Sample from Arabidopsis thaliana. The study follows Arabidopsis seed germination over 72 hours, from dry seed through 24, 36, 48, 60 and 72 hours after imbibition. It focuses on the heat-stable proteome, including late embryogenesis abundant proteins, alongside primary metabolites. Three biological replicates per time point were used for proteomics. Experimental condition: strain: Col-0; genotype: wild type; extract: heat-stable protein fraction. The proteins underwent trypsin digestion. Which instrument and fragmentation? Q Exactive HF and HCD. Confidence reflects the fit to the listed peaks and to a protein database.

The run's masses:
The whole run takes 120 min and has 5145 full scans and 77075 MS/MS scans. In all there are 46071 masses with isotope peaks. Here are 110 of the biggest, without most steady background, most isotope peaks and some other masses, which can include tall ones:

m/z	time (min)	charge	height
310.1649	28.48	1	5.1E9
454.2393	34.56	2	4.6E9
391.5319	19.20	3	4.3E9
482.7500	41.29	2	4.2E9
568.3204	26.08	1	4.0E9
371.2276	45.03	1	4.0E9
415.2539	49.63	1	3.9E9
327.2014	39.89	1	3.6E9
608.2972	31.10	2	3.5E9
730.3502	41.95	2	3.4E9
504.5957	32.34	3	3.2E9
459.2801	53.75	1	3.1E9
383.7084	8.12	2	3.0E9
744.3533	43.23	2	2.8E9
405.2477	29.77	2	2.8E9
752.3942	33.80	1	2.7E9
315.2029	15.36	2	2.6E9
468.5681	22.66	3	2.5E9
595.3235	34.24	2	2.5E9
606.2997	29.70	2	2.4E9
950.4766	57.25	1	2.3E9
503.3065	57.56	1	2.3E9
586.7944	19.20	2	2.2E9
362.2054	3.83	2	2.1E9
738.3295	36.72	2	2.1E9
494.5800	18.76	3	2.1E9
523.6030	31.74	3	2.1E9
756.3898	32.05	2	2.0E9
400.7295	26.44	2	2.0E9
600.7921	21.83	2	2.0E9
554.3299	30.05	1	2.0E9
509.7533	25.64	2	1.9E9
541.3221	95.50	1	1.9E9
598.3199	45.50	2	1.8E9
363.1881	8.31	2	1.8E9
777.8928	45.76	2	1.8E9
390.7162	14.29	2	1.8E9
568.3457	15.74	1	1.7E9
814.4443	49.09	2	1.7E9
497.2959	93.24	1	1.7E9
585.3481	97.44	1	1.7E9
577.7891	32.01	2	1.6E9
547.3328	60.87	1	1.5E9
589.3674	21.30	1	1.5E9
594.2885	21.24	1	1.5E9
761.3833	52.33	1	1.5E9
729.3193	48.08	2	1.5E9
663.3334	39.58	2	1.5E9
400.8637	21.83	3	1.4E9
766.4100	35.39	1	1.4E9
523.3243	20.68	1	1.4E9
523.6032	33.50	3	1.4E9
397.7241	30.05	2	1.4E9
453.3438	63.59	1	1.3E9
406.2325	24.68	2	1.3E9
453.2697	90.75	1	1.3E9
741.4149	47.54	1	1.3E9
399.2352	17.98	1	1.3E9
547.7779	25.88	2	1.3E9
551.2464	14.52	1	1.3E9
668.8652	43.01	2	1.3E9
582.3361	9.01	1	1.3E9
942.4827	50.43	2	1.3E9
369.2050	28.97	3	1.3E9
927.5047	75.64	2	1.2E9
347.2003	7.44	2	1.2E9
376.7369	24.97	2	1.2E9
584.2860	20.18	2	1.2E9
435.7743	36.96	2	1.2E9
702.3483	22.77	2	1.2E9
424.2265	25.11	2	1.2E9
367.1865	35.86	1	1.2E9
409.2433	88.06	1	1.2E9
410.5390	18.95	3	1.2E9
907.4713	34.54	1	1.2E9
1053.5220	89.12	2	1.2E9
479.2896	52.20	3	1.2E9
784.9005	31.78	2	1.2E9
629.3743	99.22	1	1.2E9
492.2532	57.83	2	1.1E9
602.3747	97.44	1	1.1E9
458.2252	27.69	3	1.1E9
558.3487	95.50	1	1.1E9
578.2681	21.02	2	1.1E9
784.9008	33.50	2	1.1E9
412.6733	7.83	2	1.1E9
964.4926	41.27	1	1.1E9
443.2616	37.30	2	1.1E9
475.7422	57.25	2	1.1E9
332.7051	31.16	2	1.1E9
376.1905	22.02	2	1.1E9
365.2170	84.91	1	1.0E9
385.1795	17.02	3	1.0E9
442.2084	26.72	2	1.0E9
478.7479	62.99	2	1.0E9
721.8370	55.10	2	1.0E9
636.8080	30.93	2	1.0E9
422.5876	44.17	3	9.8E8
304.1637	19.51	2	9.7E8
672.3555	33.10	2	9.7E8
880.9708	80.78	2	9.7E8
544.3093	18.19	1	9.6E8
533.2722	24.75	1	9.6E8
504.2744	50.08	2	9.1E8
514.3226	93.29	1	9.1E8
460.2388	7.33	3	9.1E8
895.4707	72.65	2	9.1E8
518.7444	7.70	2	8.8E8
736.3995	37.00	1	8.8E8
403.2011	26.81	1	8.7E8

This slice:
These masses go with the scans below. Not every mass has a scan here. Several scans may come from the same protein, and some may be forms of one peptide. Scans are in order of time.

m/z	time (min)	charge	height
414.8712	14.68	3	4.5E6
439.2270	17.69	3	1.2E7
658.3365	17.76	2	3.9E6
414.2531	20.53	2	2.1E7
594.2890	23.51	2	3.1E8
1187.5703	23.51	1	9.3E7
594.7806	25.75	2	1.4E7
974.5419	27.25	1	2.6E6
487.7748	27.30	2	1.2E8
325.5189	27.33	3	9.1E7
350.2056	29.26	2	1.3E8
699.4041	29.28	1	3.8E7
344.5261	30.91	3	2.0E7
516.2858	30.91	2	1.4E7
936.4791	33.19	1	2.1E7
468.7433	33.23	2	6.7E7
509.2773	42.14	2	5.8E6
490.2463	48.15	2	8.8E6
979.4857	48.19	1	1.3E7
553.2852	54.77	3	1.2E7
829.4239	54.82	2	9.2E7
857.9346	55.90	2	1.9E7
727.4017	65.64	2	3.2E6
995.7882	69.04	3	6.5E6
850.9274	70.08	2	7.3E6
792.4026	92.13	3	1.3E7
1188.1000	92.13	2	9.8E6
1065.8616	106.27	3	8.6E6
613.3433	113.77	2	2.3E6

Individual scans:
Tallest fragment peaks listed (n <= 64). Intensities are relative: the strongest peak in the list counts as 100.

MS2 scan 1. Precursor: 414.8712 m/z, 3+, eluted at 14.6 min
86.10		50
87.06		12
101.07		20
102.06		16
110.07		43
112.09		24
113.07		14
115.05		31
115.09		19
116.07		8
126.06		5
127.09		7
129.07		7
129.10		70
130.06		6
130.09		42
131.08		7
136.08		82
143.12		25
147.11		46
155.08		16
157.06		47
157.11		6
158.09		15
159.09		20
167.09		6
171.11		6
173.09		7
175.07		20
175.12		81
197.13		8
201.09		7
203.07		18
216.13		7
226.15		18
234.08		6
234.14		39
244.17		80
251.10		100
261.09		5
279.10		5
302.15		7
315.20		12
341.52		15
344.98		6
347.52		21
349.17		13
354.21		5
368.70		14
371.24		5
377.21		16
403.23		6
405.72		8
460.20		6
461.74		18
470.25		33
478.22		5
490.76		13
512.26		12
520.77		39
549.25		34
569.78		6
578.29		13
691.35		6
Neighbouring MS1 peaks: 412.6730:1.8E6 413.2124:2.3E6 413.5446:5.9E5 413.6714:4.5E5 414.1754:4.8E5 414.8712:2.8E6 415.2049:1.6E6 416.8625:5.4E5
Fragment matches: 175.12 is y1, 403.23 is y3, 377.21 is y5++, 470.25 is y6++, 520.77 is y7++, 347.52 is y7+++, 578.29 is y8++, 203.07 is b2, 157.11 is y1-H2O, 158.09 is y1-NH3, 368.70 is y5-NH3++, 461.74 is y6-NH3++, 512.26 is y7-NH3++, 175.07 is a2, 102.06 is immonium E, 110.07 is immonium H, 112.09 is immonium R-NH3, 159.09 is immonium W
Proposed peptide: SDTWH[+57.0215]RVER
Conf.: 70%
Protein: 17.4 kDa class I heat shock protein (HSP17.4A, P19036), if the peptide is right

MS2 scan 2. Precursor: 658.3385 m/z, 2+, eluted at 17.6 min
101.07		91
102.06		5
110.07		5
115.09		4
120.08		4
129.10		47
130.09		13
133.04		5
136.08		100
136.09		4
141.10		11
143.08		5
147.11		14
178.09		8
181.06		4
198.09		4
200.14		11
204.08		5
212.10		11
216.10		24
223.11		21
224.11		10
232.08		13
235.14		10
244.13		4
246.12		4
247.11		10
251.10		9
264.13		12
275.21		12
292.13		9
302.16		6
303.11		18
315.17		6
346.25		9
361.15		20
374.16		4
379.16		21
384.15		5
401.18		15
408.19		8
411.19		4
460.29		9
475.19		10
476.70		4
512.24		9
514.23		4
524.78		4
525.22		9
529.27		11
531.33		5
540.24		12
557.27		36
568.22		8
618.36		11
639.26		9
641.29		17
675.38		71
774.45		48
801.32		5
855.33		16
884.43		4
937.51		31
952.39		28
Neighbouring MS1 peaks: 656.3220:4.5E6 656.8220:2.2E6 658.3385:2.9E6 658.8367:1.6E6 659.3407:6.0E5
Fragment matches: 147.11 is y1, 275.21 is y2, 346.25 is y3, 460.29 is y4, 531.33 is y5, 618.36 is y6, 675.38 is y7, 774.45 is y8, 937.51 is y9, 251.10 is b2, 379.16 is b3, 641.29 is b5, 129.10 is y1-H2O, 130.09 is y1-NH3, 524.78 is y10-NH3++, 361.15 is b3-H2O, 223.11 is a2, 198.09 is int(SQ-H2O), 200.14 is int(AK), 216.10 is int(SQ), 244.13 is int(VGS), 264.13 is int(QY-CO), 292.13 is int(QY), 315.17 is int(VGSA), 101.07 is immonium Q, 136.08 is immonium Y
Proposed peptide: YSQYVGSANAKK
Conf.: 99%
Protein: Bifunctional inhibitor/lipid-transfer protein/seed storage 2S albumin superfamily protein (MXA21.17, Q9FF39)

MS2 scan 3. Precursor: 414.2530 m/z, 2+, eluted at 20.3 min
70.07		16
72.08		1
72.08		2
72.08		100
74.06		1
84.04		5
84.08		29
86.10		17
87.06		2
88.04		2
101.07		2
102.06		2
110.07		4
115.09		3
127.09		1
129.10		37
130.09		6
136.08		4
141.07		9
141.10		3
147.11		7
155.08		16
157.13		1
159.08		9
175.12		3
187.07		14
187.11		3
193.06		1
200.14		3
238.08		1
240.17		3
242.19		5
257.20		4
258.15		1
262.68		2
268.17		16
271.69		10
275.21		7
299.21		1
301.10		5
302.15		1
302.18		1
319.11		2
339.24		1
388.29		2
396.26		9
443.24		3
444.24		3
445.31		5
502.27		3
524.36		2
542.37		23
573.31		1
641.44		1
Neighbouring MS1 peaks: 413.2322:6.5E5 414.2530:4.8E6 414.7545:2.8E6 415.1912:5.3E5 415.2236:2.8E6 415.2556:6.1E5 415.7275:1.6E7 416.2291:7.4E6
Fragment matches: 147.11 is y1, 275.21 is y2, 388.29 is y3, 445.31 is y4, 542.37 is y5, 271.69 is y5++, 641.44 is y6, 187.07 is b2, 129.10 is y1-H2O, 130.09 is y1-NH3, 257.20 is y2-H2O, 159.08 is a2, 258.15 is a3, 127.09 is int(PG-CO), 155.08 is int(PG), 242.19 is int(LK), 268.17 is int(PGL), 299.21 is int(GLK), 396.26 is int(PGLK), 70.07 is immonium P, 72.08 is immonium V, 84.08 is immonium K-NH3, 86.10 is immonium L/I, 88.04 is immonium D
Proposed peptide: ADVPGLKK
Conf.: 99%
Protein: 17.4 kDa class I heat shock protein (HSP17.4A, P19036)

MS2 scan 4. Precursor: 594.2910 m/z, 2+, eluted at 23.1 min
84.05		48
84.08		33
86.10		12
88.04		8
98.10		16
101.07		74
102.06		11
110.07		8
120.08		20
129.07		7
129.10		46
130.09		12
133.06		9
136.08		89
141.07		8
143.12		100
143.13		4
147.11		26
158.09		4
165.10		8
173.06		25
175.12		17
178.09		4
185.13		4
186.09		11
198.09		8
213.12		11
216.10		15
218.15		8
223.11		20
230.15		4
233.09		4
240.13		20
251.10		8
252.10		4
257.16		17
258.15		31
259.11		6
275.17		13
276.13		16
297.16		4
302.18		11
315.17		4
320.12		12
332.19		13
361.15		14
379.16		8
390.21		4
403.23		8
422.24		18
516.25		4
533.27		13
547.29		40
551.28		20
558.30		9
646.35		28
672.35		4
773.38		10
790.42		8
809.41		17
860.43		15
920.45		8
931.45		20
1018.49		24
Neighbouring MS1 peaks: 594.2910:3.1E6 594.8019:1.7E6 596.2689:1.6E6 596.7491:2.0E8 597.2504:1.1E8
Relative to scan 2, the neutral mass is about 128.09 Da lighter. Recurring here: that scan's b2, b3 and y1. Moved by the same mass: that scan's y3 to 218.15 (y2 here), y4 to 332.19 (y3 here), y5 to 403.23 (y4 here), y7 to 547.29 (y6 here), y8 to 646.35 (y7 here).
Fragment matches: 147.11 is y1, 218.15 is y2, 332.19 is y3, 403.23 is y4, 547.29 is y6, 646.35 is y7, 809.41 is y8, 251.10 is b2, 379.16 is b3, 129.10 is y1-H2O, 130.09 is y1-NH3, 315.17 is y3-NH3, 920.45 is y9-NH3, 233.09 is b2-H2O, 361.15 is b3-H2O, 223.11 is a2, 198.09 is int(GSA-H2O), 216.10 is int(GSA), 84.05 is immonium Q-NH3, 84.08 is immonium K-NH3, 101.07 is immonium Q, 136.08 is immonium Y
Proposed peptide: YSQYVGSANAK
Conf.: 99%
Protein: Bifunctional inhibitor/lipid-transfer protein/seed storage 2S albumin superfamily protein (MXA21.17, Q9FF39)

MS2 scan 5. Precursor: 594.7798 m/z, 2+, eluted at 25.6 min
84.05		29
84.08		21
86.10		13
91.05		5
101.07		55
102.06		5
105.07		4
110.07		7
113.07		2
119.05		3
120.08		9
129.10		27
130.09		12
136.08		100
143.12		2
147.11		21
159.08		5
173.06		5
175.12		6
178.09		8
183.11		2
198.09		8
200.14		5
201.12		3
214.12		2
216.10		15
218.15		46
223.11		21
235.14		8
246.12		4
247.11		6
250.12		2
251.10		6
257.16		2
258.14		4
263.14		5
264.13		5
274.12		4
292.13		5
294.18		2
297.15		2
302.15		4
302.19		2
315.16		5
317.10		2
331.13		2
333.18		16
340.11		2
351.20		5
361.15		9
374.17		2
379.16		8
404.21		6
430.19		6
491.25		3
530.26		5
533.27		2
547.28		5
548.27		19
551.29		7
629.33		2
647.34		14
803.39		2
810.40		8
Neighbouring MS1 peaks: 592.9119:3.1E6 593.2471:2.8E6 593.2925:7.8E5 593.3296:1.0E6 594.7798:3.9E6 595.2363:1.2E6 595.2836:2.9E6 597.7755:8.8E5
Relative to scan 4, the neutral mass is about 0.98 Da heavier. The peaks in common include that scan's b2, b3, y1 and y2. Shifted by that mass: scan 4's y3 to 333.18, y4 to 404.21, y6 to 548.27, y7 to 647.34, y8 to 810.40.
Fragment matches: 147.11 is y1, 218.15 is y2, 333.18 is y3, 404.21 is y4, 491.25 is y5, 548.27 is y6, 647.34 is y7, 810.40 is y8, 251.10 is b2, 379.16 is b3, 129.10 is y1-H2O, 130.09 is y1-NH3, 200.14 is y2-H2O, 201.12 is y2-NH3, 530.26 is y6-H2O, 629.33 is y7-H2O, 315.16 is y7-H2O++, 361.15 is b3-H2O, 223.11 is a2, 159.08 is int(SA), 198.09 is int(SQ-H2O), 216.10 is int(SQ), 235.14 is int(YV-CO), 263.14 is int(YV), 264.13 is int(QY-CO), 292.13 is int(QY), 331.13 is int(GSAN[+0.9840]), 84.05 is immonium Q-NH3, 84.08 is immonium K-NH3, 101.07 is immonium Q, 136.08 is immonium Y
Proposed peptide: YSQYVGSAN[+0.9840]AK
Conf.: 99%
Protein: Bifunctional inhibitor/lipid-transfer protein/seed storage 2S albumin superfamily protein (MXA21.17, Q9FF39)

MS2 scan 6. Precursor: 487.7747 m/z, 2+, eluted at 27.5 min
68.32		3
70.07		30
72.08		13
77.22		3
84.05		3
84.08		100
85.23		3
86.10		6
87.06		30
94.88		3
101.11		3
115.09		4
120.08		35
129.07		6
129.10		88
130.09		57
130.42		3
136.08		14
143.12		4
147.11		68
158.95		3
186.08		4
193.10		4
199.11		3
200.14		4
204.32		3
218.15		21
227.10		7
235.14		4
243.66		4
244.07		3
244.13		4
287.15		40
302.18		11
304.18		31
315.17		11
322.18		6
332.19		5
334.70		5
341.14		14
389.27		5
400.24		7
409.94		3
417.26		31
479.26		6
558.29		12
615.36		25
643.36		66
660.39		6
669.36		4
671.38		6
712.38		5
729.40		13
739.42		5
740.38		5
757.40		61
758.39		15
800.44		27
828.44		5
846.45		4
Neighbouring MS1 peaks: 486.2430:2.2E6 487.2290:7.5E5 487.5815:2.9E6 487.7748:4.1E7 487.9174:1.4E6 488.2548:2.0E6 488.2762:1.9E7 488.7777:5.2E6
Fragment matches: 147.11 is y1, 218.15 is y2, 332.19 is y3, 558.29 is y5, 671.38 is y6, 304.18 is b2, 417.26 is b3, 643.36 is b5, 322.18 is b5++, 757.40 is b6, 828.44 is b7, 129.10 is y1-H2O, 130.09 is y1-NH3, 200.14 is y2-H2O, 315.17 is y3-NH3, 287.15 is b2-NH3, 400.24 is b3-NH3, 740.38 is b6-NH3, 389.27 is a3, 615.36 is a5, 729.40 is a6, 800.44 is a7, 479.26 is precursor-NH3++, 199.11 is int(PE-CO), 227.10 is int(PE), 341.14 is int(PEN), 70.07 is immonium P, 84.05 is immonium E-H2O, 84.08 is immonium K-NH3, 86.10 is immonium L/I, 87.06 is immonium N, 101.11 is immonium K, 120.08 is immonium F
Proposed peptide: FRLPENAK
Conf.: 98%
Protein: 17.4 kDa class I heat shock protein (HSP17.4A, P19036) (or a close relative)

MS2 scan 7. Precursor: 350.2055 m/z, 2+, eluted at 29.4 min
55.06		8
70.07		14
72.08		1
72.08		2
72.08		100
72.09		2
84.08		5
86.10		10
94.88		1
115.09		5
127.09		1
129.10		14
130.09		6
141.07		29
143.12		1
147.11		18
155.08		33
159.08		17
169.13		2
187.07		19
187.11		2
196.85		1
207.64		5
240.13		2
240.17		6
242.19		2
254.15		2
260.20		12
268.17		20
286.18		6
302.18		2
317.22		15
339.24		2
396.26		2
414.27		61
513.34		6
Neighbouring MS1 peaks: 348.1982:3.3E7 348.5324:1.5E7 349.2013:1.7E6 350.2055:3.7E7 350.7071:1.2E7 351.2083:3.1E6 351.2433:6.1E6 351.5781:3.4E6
Against scan 3, the neutral mass is about 128.10 Da lighter. Recurring here: that scan's b2 and y1. Shifted by that mass, divided by the ion's charge: that scan's y3 to 260.20 (y2 here), y4 to 317.22 (y3 here), y5 to 414.27 (y4 here), y5++ to 207.64 (y4++ here), y6 to 513.34 (y5 here).
Fragment matches: 147.11 is y1, 260.20 is y2, 317.22 is y3, 414.27 is y4, 207.64 is y4++, 513.34 is y5, 187.07 is b2, 129.10 is y1-H2O, 130.09 is y1-NH3, 242.19 is y2-H2O, 396.26 is y4-H2O, 159.08 is a2, 127.09 is int(PG-CO), 155.08 is int(PG), 254.15 is int(VPG), 268.17 is int(PGL), 70.07 is immonium P, 72.08 is immonium V, 84.08 is immonium K-NH3, 86.10 is immonium L/I
Proposed peptide: ADVPGLK
Conf.: 99%
Protein: 17.4 kDa class I heat shock protein (HSP17.4A, P19036)

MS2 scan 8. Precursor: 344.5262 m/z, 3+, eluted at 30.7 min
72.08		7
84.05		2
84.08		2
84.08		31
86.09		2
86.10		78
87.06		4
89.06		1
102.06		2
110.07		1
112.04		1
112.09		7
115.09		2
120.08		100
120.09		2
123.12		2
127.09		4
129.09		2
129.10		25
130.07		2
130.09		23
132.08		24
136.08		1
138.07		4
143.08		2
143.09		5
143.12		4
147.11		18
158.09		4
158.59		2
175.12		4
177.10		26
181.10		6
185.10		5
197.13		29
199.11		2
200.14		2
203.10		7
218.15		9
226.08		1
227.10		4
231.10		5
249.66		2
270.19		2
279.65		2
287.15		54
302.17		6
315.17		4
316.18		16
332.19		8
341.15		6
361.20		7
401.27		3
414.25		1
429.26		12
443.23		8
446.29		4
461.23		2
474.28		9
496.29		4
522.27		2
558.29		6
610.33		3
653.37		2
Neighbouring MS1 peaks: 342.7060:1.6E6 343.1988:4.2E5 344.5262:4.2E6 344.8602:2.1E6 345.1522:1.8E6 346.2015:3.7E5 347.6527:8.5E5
Against scan 6, this peptide measures about 57.02 Da heavier. The peaks in common include scan 6's y1, y2, y3 and y5. Moved by the same mass: scan 6's b2 to 361.20, b3 to 474.28.
Fragment matches: 147.11 is y1, 218.15 is y2, 332.19 is y3, 461.23 is y4, 558.29 is y5, 279.65 is y5++, 414.25 is y7++, 361.20 is b2, 181.10 is b2++, 474.28 is b3, 129.10 is y1-H2O, 130.09 is y1-NH3, 200.14 is y2-H2O, 315.17 is y3-NH3, 443.23 is y4-H2O, 653.37 is y6-H2O, 177.10 is a1, 446.29 is a3, 199.11 is int(PE-CO), 227.10 is int(PE), 270.19 is int(RL), 341.15 is int(PEN), 496.29 is int(RLPE), 84.05 is immonium E-H2O, 84.08 is immonium K-NH3, 86.10 is immonium L/I, 87.06 is immonium N, 102.06 is immonium E, 112.09 is immonium R-NH3, 120.08 is immonium F
Proposed peptide: [+57.0215]-FRLPENAK
Conf.: 85%
Protein: 17.4 kDa class I heat shock protein (HSP17.4A, P19036) (or a close relative)

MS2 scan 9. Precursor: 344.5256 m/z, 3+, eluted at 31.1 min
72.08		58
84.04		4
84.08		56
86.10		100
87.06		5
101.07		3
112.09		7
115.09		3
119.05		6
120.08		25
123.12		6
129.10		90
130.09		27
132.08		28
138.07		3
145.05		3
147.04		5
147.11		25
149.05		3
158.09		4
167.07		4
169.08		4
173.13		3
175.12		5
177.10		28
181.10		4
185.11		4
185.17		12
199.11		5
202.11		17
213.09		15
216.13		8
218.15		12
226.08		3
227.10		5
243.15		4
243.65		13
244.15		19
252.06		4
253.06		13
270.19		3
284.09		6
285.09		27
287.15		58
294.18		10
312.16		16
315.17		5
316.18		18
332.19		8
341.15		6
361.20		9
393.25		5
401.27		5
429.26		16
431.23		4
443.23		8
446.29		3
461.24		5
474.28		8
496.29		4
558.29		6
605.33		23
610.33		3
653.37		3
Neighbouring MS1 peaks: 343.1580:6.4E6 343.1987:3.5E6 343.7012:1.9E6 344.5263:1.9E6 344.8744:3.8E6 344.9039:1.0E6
Same precursor as scan 8 and at about the same time. The peaks in common include that scan's b2, b2++, b3, y1, y2, y3, y4 and y5.
Fragment matches: 147.11 is y1, 218.15 is y2, 332.19 is y3, 461.24 is y4, 558.29 is y5, 361.20 is b2, 181.10 is b2++, 474.28 is b3, 443.23 is b7++, 129.10 is y1-H2O, 130.09 is y1-NH3, 315.17 is y3-NH3, 177.10 is a1, 446.29 is a3, 341.15 is int(PEN), 496.29 is int(RLPE), 84.04 is immonium E-H2O, 84.08 is immonium K-NH3, 86.10 is immonium L/I, 87.06 is immonium N, 112.09 is immonium R-NH3, 120.08 is immonium F
Proposed peptide: [+57.0215]-FRLPENAK
Conf.: 60%
Protein: 17.4 kDa class I heat shock protein (HSP17.4A, P19036) (or a close relative), if the peptide is right

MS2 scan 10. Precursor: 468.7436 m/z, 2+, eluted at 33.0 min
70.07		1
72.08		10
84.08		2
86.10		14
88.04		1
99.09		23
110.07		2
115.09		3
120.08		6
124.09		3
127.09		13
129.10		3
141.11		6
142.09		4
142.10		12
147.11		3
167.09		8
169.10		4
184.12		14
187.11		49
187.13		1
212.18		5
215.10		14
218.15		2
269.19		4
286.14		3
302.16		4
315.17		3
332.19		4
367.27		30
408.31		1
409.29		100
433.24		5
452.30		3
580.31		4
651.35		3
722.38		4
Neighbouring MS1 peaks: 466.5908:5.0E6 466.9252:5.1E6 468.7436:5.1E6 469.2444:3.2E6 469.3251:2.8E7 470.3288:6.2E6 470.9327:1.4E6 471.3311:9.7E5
Fragment matches: 147.11 is y1, 218.15 is y2, 332.19 is y3, 433.24 is y4, 580.31 is y5, 651.35 is y6, 722.38 is y7, 215.10 is b2, 286.14 is b3, 129.10 is y1-H2O, 315.17 is y3-NH3, 88.04 is a1, 187.11 is a2, 72.08 is immonium V, 84.08 is immonium K-NH3, 120.08 is immonium F
Proposed peptide: DVAAFTNAK
Conf.: 99%
Protein: 17.4 kDa class I heat shock protein (HSP17.4A, P19036) (or a close relative)

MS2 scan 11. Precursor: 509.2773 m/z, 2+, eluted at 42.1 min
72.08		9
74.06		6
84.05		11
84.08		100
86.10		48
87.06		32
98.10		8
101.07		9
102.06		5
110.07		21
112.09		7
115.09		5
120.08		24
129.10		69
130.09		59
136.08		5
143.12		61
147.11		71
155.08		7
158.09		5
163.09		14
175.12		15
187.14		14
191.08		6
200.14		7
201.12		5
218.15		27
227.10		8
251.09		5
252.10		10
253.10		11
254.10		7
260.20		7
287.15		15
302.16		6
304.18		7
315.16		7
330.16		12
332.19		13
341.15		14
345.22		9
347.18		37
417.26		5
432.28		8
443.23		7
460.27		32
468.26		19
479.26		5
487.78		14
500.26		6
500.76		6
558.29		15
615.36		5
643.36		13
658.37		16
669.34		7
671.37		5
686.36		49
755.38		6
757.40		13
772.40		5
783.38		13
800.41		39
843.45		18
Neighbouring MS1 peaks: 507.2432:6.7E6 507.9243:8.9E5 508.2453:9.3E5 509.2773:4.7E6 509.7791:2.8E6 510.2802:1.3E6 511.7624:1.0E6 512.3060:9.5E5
Compared with scan 6, the neutral mass is about 43.01 Da heavier. The peaks in common include scan 6's y1, y2, y3 and y5. Moved by the same mass: scan 6's b2 to 347.18, b3 to 460.27, b5 to 686.36, b6 to 800.41.
Fragment matches: 147.11 is y1, 218.15 is y2, 332.19 is y3, 558.29 is y5, 191.08 is b1, 347.18 is b2, 460.27 is b3, 686.36 is b5, 800.41 is b6, 129.10 is y1-H2O, 130.09 is y1-NH3, 200.14 is y2-H2O, 201.12 is y2-NH3, 315.16 is y3-NH3, 443.23 is y4-H2O, 330.16 is b2-NH3, 669.34 is b5-NH3, 783.38 is b6-NH3, 163.09 is a1, 432.28 is a3, 658.37 is a5, 227.10 is int(PE), 341.15 is int(PEN), 84.05 is immonium E-H2O, 84.08 is immonium K-NH3, 86.10 is immonium L/I, 87.06 is immonium N, 102.06 is immonium E, 112.09 is immonium R-NH3, 120.08 is immonium F
Proposed peptide: [+43.0058]-FRLPENAK
Conf.: 90%
Protein: 17.4 kDa class I heat shock protein (HSP17.4A, P19036) (or a close relative)

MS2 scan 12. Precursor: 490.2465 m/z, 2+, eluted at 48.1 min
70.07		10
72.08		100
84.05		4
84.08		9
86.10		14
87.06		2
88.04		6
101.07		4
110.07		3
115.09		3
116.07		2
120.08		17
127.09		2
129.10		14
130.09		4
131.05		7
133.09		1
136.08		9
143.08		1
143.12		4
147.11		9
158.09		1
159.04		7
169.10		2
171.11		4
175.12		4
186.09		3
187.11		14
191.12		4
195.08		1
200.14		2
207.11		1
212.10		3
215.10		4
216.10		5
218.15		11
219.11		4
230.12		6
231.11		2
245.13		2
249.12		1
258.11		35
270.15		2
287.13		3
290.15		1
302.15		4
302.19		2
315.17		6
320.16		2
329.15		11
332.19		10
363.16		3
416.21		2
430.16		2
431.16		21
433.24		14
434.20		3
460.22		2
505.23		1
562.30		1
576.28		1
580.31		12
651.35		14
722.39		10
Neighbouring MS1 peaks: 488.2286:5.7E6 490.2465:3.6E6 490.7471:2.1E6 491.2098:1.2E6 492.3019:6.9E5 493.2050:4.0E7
Against scan 10, this peptide measures about 43.01 Da heavier. Recurring here: scan 10's y1, y2, y3, y4, y5, y6 and y7. Moved by the same mass: scan 10's b2 to 258.11, b3 to 329.15.
Fragment matches: 147.11 is y1, 218.15 is y2, 332.19 is y3, 433.24 is y4, 580.31 is y5, 651.35 is y6, 722.39 is y7, 159.04 is b1, 258.11 is b2, 329.15 is b3, 129.10 is y1-H2O, 130.09 is y1-NH3, 200.14 is y2-H2O, 315.17 is y3-NH3, 416.21 is y4-NH3, 562.30 is y5-H2O, 131.05 is a1, 230.12 is a2, 115.09 is int(AA-CO), 143.08 is int(AA), 143.12 is int(VA-CO), 158.09 is int(NA-CO), 171.11 is int(VA), 186.09 is int(NA), 191.12 is int(AF-CO), 216.10 is int(TN), 219.11 is int(AF), 231.11 is int(FT-H2O), 249.12 is int(FT), 287.13 is int(TNA), 290.15 is int(AAF), 320.16 is int(AFT), 363.16 is int(FTN), 434.20 is int(AFTN), 72.08 is immonium V, 84.08 is immonium K-NH3, 87.06 is immonium N, 88.04 is immonium D, 120.08 is immonium F
Proposed peptide: [+43.0058]-DVAAFTNAK
Conf.: 90%
Protein: 17.4 kDa class I heat shock protein (HSP17.4A, P19036) (or a close relative)

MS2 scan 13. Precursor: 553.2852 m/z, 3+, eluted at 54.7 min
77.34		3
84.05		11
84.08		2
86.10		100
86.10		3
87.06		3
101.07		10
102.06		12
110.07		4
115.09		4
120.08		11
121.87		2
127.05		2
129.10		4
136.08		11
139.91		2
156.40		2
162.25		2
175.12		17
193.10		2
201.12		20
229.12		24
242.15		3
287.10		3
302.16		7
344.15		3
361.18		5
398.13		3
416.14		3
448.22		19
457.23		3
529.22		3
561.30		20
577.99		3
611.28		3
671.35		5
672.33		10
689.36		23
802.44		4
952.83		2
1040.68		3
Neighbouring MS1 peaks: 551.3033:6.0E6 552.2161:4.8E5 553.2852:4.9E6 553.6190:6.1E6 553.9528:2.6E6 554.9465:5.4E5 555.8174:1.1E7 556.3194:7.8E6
Fragment matches: 175.12 is y1, 361.18 is y3, 448.22 is y4, 561.30 is y5, 689.36 is y6, 802.44 is y7, 229.12 is b2, 457.23 is b4, 671.35 is y6-H2O, 672.33 is y6-NH3, 201.12 is a2, 242.15 is int(LQ), 287.10 is int(DGN), 416.14 is int(EDGN), 84.05 is immonium E-H2O, 86.10 is immonium L/I, 87.06 is immonium N, 101.07 is immonium Q, 102.06 is immonium E
Proposed peptide: VEVEDGNILQISGER
Conf.: 99%
Protein: 17.4 kDa class I heat shock protein (HSP17.4A, P19036) (or a close relative)

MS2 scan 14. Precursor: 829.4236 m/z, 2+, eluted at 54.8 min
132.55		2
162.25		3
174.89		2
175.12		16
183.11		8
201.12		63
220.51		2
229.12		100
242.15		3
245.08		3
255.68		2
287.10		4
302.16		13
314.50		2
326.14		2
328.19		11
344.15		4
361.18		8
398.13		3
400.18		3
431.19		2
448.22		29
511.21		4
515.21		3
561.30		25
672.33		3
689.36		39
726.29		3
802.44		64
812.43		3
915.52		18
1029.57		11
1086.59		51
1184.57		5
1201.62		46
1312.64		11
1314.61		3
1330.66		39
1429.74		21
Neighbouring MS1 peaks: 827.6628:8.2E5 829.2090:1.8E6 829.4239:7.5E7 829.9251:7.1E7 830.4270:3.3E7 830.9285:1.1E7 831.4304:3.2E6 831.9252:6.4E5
The same neutral mass as scan 13, at another charge and at about the same time. Shared peaks include scan 13's b2, y1, y3, y4, y5, y6 and y7.
Fragment matches: 175.12 is y1, 361.18 is y3, 448.22 is y4, 561.30 is y5, 689.36 is y6, 802.44 is y7, 915.52 is y8, 1029.57 is y9, 1086.59 is y10, 1201.62 is y11, 1330.66 is y12, 1429.74 is y13, 229.12 is b2, 328.19 is b3, 431.19 is y4-NH3, 672.33 is y6-NH3, 1312.64 is y12-H2O, 726.29 is b7-NH3, 201.12 is a2, 242.15 is int(LQ), 245.08 is int(ED), 287.10 is int(DGN), 344.15 is int(VED), 400.18 is int(DGNI)
Proposed peptide: VEVEDGNILQISGER
Conf.: 99%
Protein: 17.4 kDa class I heat shock protein (HSP17.4A, P19036) (or a close relative)

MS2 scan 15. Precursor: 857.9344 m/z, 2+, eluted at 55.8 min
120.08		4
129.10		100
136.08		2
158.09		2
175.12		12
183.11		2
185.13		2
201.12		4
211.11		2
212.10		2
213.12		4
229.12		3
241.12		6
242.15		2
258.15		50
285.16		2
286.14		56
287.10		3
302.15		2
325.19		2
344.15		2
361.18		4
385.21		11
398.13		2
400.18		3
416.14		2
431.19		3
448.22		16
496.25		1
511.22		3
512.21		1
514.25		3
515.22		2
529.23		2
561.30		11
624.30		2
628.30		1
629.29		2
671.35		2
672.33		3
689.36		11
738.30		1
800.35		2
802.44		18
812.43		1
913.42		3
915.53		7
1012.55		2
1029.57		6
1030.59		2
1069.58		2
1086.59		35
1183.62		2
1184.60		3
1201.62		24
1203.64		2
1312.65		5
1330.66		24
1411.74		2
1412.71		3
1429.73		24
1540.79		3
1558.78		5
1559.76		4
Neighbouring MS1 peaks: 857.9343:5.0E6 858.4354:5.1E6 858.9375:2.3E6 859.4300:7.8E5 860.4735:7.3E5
Relative to scan 13, this peptide measures about 57.02 Da heavier. Recurring here: scan 13's y1, y3, y4, y5, y6 and y7. Shifted by that mass: scan 13's b2 to 286.14, b4 to 514.25.
Fragment matches: 175.12 is y1, 361.18 is y3, 448.22 is y4, 561.30 is y5, 689.36 is y6, 802.44 is y7, 915.53 is y8, 1029.57 is y9, 1086.59 is y10, 1201.62 is y11, 1330.66 is y12, 1429.73 is y13, 1558.78 is y14, 286.14 is b2, 385.21 is b3, 514.25 is b4, 800.35 is b7, 913.42 is b8, 158.09 is y1-NH3, 431.19 is y4-NH3, 671.35 is y6-H2O, 672.33 is y6-NH3, 1012.55 is y9-NH3, 1183.62 is y11-H2O, 1184.60 is y11-NH3, 1312.65 is y12-H2O, 1412.71 is y13-NH3, 496.25 is b4-H2O, 129.10 is a1, 258.15 is a2, 183.11 is int(IS-H2O), 201.12 is int(IS), 211.11 is int(EV-H2O), 229.12 is int(EV), 242.15 is int(LQ), 285.16 is int(GNI), 287.10 is int(DGN), 400.18 is int(DGNI), 416.14 is int(EDGN)
Proposed peptide: [+57.0215]-VEVEDGNILQISGER
Conf.: 80%
Protein: 17.4 kDa class I heat shock protein (HSP17.4A, P19036) (or a close relative), if the peptide is right

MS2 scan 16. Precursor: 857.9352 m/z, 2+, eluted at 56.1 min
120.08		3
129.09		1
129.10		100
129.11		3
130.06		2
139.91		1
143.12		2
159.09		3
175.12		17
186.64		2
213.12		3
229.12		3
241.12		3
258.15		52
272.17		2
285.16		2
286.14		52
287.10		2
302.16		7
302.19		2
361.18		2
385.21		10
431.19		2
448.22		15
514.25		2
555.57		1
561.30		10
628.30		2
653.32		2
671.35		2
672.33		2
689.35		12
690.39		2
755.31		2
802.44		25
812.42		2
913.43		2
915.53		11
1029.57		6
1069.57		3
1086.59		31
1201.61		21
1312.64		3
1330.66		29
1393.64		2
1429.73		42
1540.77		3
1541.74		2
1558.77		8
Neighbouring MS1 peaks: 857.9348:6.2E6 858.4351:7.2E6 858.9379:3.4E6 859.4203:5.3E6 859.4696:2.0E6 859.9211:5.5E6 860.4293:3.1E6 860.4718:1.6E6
Compared with scan 13, this peptide measures about 57.02 Da heavier. The peaks in common include scan 13's y1, y3, y4, y5, y6 and y7. Moved by the same mass: scan 13's b2 to 286.14, b4 to 514.25.
Fragment matches: 175.12 is y1, 361.18 is y3, 448.22 is y4, 561.30 is y5, 689.35 is y6, 802.44 is y7, 915.53 is y8, 1029.57 is y9, 1086.59 is y10, 1201.61 is y11, 1330.66 is y12, 1429.73 is y13, 1558.77 is y14, 286.14 is b2, 385.21 is b3, 514.25 is b4, 913.43 is b8, 1540.77 is b14, 431.19 is y4-NH3, 671.35 is y6-H2O, 672.33 is y6-NH3, 1069.57 is y10-NH3, 1312.64 is y12-H2O, 1541.74 is y14-NH3, 129.10 is a1, 258.15 is a2, 229.12 is int(EV), 285.16 is int(GNI), 287.10 is int(DGN), 129.11 is immonium R
Proposed peptide: [+57.0215]-VEVEDGNILQISGER
Conf.: 80%
Protein: 17.4 kDa class I heat shock protein (HSP17.4A, P19036) (or a close relative), if the peptide is right

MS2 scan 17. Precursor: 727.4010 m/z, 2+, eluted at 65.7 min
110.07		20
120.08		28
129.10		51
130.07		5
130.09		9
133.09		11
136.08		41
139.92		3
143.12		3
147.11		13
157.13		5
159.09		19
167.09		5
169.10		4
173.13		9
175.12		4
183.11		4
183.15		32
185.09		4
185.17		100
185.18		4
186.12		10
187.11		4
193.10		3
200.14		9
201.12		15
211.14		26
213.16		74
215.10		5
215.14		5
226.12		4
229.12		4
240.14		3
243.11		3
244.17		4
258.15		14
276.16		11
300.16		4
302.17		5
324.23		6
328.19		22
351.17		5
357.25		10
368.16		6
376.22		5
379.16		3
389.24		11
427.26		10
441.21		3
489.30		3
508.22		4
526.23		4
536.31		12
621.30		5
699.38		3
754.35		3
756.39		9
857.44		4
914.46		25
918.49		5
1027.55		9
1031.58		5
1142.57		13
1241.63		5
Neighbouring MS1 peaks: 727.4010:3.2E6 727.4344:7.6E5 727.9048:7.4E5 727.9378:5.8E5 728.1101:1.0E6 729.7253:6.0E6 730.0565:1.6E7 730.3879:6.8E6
Fragment matches: 147.11 is y1, 276.16 is y2, 389.24 is y3, 536.31 is y4, 699.38 is y5, 756.39 is y6, 857.44 is y7, 914.46 is y8, 1027.55 is y9, 1142.57 is y10, 1241.63 is y11, 213.16 is b2, 427.26 is b4, 918.49 is b9, 129.10 is y1-H2O, 130.09 is y1-NH3, 258.15 is y2-H2O, 185.17 is a2, 187.11 is int(VD-CO), 201.12 is int(DI-CO), 215.10 is int(VD), 229.12 is int(DI), 328.19 is int(LVD), 368.16 is int(GYF), 379.16 is int(GTGY), 120.08 is immonium F, 136.08 is immonium Y
Proposed peptide: VLVDIGTGYFIEK
Conf.: 99%
Protein: Prefoldin subunit 5 (PFD5, P57742)

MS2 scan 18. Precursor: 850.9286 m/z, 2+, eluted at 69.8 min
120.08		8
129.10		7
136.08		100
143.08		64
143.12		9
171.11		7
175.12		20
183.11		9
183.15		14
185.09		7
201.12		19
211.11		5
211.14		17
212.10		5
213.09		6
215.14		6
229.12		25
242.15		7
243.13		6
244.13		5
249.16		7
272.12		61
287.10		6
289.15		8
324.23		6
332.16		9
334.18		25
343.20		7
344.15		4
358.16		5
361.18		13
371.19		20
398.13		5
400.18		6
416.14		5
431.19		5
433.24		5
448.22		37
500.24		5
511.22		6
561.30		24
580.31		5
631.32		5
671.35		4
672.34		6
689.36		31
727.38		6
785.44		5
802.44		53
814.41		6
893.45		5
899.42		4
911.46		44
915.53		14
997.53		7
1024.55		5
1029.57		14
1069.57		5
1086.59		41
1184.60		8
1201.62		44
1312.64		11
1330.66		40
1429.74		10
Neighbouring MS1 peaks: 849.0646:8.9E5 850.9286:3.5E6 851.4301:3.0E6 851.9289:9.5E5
Relative to scan 13, the neutral mass is about 43.01 Da heavier. Recurring here: that scan's y1, y3, y4, y5, y6 and y7. Shifted by that mass: scan 13's b2 to 272.12, b4 to 500.24.
Fragment matches: 175.12 is y1, 361.18 is y3, 448.22 is y4, 561.30 is y5, 689.36 is y6, 802.44 is y7, 915.53 is y8, 1029.57 is y9, 1086.59 is y10, 1201.62 is y11, 1330.66 is y12, 1429.74 is y13, 143.08 is b1, 272.12 is b2, 371.19 is b3, 500.24 is b4, 899.42 is b8, 431.19 is y4-NH3, 671.35 is y6-H2O, 1069.57 is y10-NH3, 1184.60 is y11-NH3, 1312.64 is y12-H2O, 244.13 is a2, 343.20 is a3, 183.11 is int(IS-H2O), 201.12 is int(IS), 211.11 is int(EV-H2O), 229.12 is int(EV), 242.15 is int(LQ), 287.10 is int(DGN), 358.16 is int(EVE), 400.18 is int(DGNI), 416.14 is int(EDGN)
Proposed peptide: [+43.0058]-VEVEDGNILQISGER
Conf.: 85%
Protein: 17.4 kDa class I heat shock protein (HSP17.4A, P19036) (or a close relative)

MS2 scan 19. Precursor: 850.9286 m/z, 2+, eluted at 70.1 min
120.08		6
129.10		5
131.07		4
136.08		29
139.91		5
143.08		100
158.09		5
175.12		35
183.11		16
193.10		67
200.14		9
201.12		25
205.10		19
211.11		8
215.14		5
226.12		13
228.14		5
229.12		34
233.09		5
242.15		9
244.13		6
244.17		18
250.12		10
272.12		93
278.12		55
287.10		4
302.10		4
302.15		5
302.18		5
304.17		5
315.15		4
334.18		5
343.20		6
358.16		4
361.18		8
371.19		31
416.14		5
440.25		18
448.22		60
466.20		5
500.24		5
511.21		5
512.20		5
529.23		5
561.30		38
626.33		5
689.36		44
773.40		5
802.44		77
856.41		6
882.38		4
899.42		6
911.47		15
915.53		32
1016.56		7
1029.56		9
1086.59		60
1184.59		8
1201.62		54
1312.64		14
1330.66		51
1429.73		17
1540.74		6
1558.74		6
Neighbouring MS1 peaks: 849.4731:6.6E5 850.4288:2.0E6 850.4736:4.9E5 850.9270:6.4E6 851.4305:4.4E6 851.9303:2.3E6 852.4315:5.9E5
The same precursor as scan 18 and at about the same time. The peaks in common include that scan's y6, y7, y8, y9, y10, y11, y12 and y13.
Fragment matches: 175.12 is y1, 304.17 is y2, 361.18 is y3, 448.22 is y4, 561.30 is y5, 689.36 is y6, 802.44 is y7, 915.53 is y8, 1029.56 is y9, 1086.59 is y10, 1201.62 is y11, 1330.66 is y12, 1429.73 is y13, 143.08 is b1, 272.12 is b2, 371.19 is b3, 500.24 is b4, 899.42 is b8, 158.09 is y1-NH3, 1184.59 is y11-NH3, 1312.64 is y12-H2O, 882.38 is b8-NH3, 244.13 is a2, 343.20 is a3, 183.11 is int(IS-H2O), 200.14 is int(NI-CO), 201.12 is int(IS), 211.11 is int(EV-H2O), 228.14 is int(NI), 229.12 is int(EV), 242.15 is int(LQ), 287.10 is int(DGN), 302.10 is int(EDG), 358.16 is int(EVE)
Proposed peptide: [+43.0058]-VEVEDGNILQISGER
Conf.: 85%
Protein: 17.4 kDa class I heat shock protein (HSP17.4A, P19036) (or a close relative)

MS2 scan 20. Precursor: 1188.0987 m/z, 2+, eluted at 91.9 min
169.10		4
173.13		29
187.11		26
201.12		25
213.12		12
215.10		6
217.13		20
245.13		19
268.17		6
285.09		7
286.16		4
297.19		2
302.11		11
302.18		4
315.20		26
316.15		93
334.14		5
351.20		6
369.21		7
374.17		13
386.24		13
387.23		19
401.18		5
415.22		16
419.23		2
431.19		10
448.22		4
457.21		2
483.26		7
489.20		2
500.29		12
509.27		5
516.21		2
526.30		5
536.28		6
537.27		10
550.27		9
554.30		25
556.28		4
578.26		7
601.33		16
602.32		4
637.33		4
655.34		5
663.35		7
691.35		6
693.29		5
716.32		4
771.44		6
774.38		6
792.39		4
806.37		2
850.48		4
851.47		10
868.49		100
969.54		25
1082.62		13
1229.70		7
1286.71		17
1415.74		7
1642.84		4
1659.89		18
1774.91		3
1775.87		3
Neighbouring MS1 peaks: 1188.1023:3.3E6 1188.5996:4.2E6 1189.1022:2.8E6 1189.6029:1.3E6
Fragment matches: 315.20 is y3, 386.24 is y4, 500.29 is y5, 601.33 is y6, 771.44 is y8, 868.49 is y9, 969.54 is y10, 1082.62 is y11, 1229.70 is y12, 1286.71 is y13, 1415.74 is y14, 1659.89 is y16, 1774.91 is y17, 201.12 is b2, 316.15 is b3, 415.22 is b4, 716.32 is b6, 297.19 is y3-H2O, 369.21 is y4-NH3, 483.26 is y5-NH3, 850.48 is y9-H2O, 851.47 is y9-NH3, 1642.84 is y16-NH3, 173.13 is a2, 387.23 is a4, 169.10 is int(AP), 187.11 is int(DV-CO), 215.10 is int(DV), 217.13 is int(PF-CO), 245.13 is int(PF), 268.17 is int(PGL), 286.16 is int(VW), 302.11 is int(WD), 334.14 is int(FEG), 374.17 is int(PFE), 401.18 is int(DVW), 419.23 is int(GFLT), 431.19 is int(PFEG), 489.20 is int(DPFE), 516.21 is int(DVWD), 554.30 is int(PGLTNA), 578.26 is int(PFEGF), 691.35 is int(PFEGFL)
Proposed peptide: SLDVWDPFEGFLTPGLTNAPAK
Conf.: 99%
Protein: 17.4 kDa class I heat shock protein (HSP17.4A, P19036)

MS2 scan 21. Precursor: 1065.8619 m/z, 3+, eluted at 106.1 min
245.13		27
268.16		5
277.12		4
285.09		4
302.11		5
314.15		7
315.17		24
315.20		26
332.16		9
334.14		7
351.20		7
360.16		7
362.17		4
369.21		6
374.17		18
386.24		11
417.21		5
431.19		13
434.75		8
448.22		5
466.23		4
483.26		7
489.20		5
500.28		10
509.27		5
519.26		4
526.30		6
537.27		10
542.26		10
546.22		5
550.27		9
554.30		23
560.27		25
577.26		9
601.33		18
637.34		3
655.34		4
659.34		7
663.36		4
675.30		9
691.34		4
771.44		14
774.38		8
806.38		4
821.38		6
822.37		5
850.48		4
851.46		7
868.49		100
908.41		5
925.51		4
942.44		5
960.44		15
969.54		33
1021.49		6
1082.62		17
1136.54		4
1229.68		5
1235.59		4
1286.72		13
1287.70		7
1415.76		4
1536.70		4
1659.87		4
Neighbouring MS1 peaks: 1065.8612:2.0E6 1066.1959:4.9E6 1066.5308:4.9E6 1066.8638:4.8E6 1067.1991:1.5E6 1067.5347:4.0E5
Relative to scan 20, this peptide measures about 820.38 Da heavier. The peaks in common include scan 20's y8, y9, y10, y11, y12, y13, y14 and y16. Moved by the same mass: that scan's b2 to 1021.49 (b9 here), b3 to 1136.54 (b10 here), b4 to 1235.59 (b11 here), b6 to 1536.70 (b13 here).
Fragment matches: 315.20 is y3, 386.24 is y4, 500.28 is y5, 601.33 is y6, 771.44 is y8, 868.49 is y9, 434.75 is y9++, 969.54 is y10, 1082.62 is y11, 1229.68 is y12, 1286.72 is y13, 1415.76 is y14, 1659.87 is y16, 315.17 is b3, 577.26 is b5, 821.38 is b7, 908.41 is b8, 1021.49 is b9, 1136.54 is b10, 1235.59 is b11, 1536.70 is b13, 369.21 is y4-NH3, 483.26 is y5-NH3, 850.48 is y9-H2O, 851.46 is y9-NH3, 245.13 is int(PF), 268.16 is int(PGL), 277.12 is int(FE), 302.11 is int(WD), 314.15 is int(PFS-H2O), 332.16 is int(PFS), 334.14 is int(FEG), 360.16 is int(FDP), 362.17 is int(VFD), 374.17 is int(PFE), 431.19 is int(PFEG), 489.20 is int(DPFE), 554.30 is int(PGLTNA), 560.27 is int(PFSLD), 659.34 is int(PFSLDV), 691.34 is int(PFEGFL)
Proposed peptide: TNVFDPFSLDVWDPFEGFLTPGLTNAPAK
Conf.: 99%
Protein: 17.4 kDa class I heat shock protein (HSP17.4A, P19036)

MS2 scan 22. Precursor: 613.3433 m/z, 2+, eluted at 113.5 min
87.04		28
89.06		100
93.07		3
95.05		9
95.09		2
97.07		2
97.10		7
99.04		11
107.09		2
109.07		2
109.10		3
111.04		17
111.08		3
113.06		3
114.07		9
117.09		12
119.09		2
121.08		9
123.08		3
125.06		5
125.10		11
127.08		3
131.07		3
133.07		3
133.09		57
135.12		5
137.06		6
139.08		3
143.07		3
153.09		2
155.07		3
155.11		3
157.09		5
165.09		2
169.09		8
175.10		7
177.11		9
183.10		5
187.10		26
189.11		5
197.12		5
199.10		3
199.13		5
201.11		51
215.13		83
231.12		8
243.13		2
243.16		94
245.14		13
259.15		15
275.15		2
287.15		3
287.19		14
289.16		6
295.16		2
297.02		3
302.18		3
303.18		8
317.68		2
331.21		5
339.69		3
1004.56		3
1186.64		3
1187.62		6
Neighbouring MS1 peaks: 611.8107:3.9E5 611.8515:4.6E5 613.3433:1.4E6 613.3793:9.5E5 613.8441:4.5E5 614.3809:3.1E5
Fragment matches: none made
Proposed peptide: unknown

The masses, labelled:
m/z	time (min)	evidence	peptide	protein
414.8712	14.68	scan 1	SDTWH[+57.0215]RVER (uncertain)	HSP17.4A, if the peptide is right
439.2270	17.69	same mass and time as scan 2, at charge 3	YSQYVGSANAKK	MXA21.17
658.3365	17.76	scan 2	YSQYVGSANAKK	MXA21.17
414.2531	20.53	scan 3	ADVPGLKK	HSP17.4A
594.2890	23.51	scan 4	YSQYVGSANAK	MXA21.17
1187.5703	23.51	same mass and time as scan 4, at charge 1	YSQYVGSANAK	MXA21.17
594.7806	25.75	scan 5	YSQYVGSAN[+0.9840]AK	MXA21.17
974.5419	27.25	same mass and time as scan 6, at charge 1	FRLPENAK	HSP17.4A (or a close relative)
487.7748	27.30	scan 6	FRLPENAK	HSP17.4A (or a close relative)
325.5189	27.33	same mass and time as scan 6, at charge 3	FRLPENAK	HSP17.4A (or a close relative)
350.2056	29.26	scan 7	ADVPGLK	HSP17.4A
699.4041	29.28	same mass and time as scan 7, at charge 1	ADVPGLK	HSP17.4A
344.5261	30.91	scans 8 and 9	[+57.0215]-FRLPENAK	HSP17.4A (or a close relative)
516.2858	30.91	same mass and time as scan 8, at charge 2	[+57.0215]-FRLPENAK	HSP17.4A (or a close relative)
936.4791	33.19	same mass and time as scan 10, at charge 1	DVAAFTNAK	HSP17.4A (or a close relative)
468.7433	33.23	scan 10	DVAAFTNAK	HSP17.4A (or a close relative)
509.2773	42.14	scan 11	[+43.0058]-FRLPENAK	HSP17.4A (or a close relative)
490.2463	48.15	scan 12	[+43.0058]-DVAAFTNAK	HSP17.4A (or a close relative)
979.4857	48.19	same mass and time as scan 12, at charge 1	[+43.0058]-DVAAFTNAK	HSP17.4A (or a close relative)
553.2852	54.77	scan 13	VEVEDGNILQISGER	HSP17.4A (or a close relative)
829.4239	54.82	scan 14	VEVEDGNILQISGER	HSP17.4A (or a close relative)
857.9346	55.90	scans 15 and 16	[+57.0215]-VEVEDGNILQISGER (uncertain)	HSP17.4A (or a close relative), if the peptide is right
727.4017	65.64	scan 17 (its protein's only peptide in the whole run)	VLVDIGTGYFIEK	PFD5 (rests on one peptide)
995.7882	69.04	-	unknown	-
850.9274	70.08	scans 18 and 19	[+43.0058]-VEVEDGNILQISGER	HSP17.4A (or a close relative)
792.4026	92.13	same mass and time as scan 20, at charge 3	SLDVWDPFEGFLTPGLTNAPAK	HSP17.4A
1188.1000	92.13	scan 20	SLDVWDPFEGFLTPGLTNAPAK	HSP17.4A
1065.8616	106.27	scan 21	TNVFDPFSLDVWDPFEGFLTPGLTNAPAK	HSP17.4A
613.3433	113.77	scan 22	unknown	-

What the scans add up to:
- Scans 2, 4 and 5: 2 peptides of Bifunctional inhibitor/lipid-transfer protein/seed storage 2S albumin superfamily protein (MXA21.17, Q9FF39). These scans cover residues 80-91 of its 103 residues.
- Scans 3, 6, 7, 8, 10, 11, 12, 13, 14, 18, 19, 20 and 21: 7 peptides of 17.4 kDa class I heat shock protein (HSP17.4A, P19036). These scans cover residues 13-50, 64-71, 76-90 and 115-122 of its 156 residues. 3 of the peptides could also come from a close relative. Scans 1, 9, 15 and 16 may belong here too.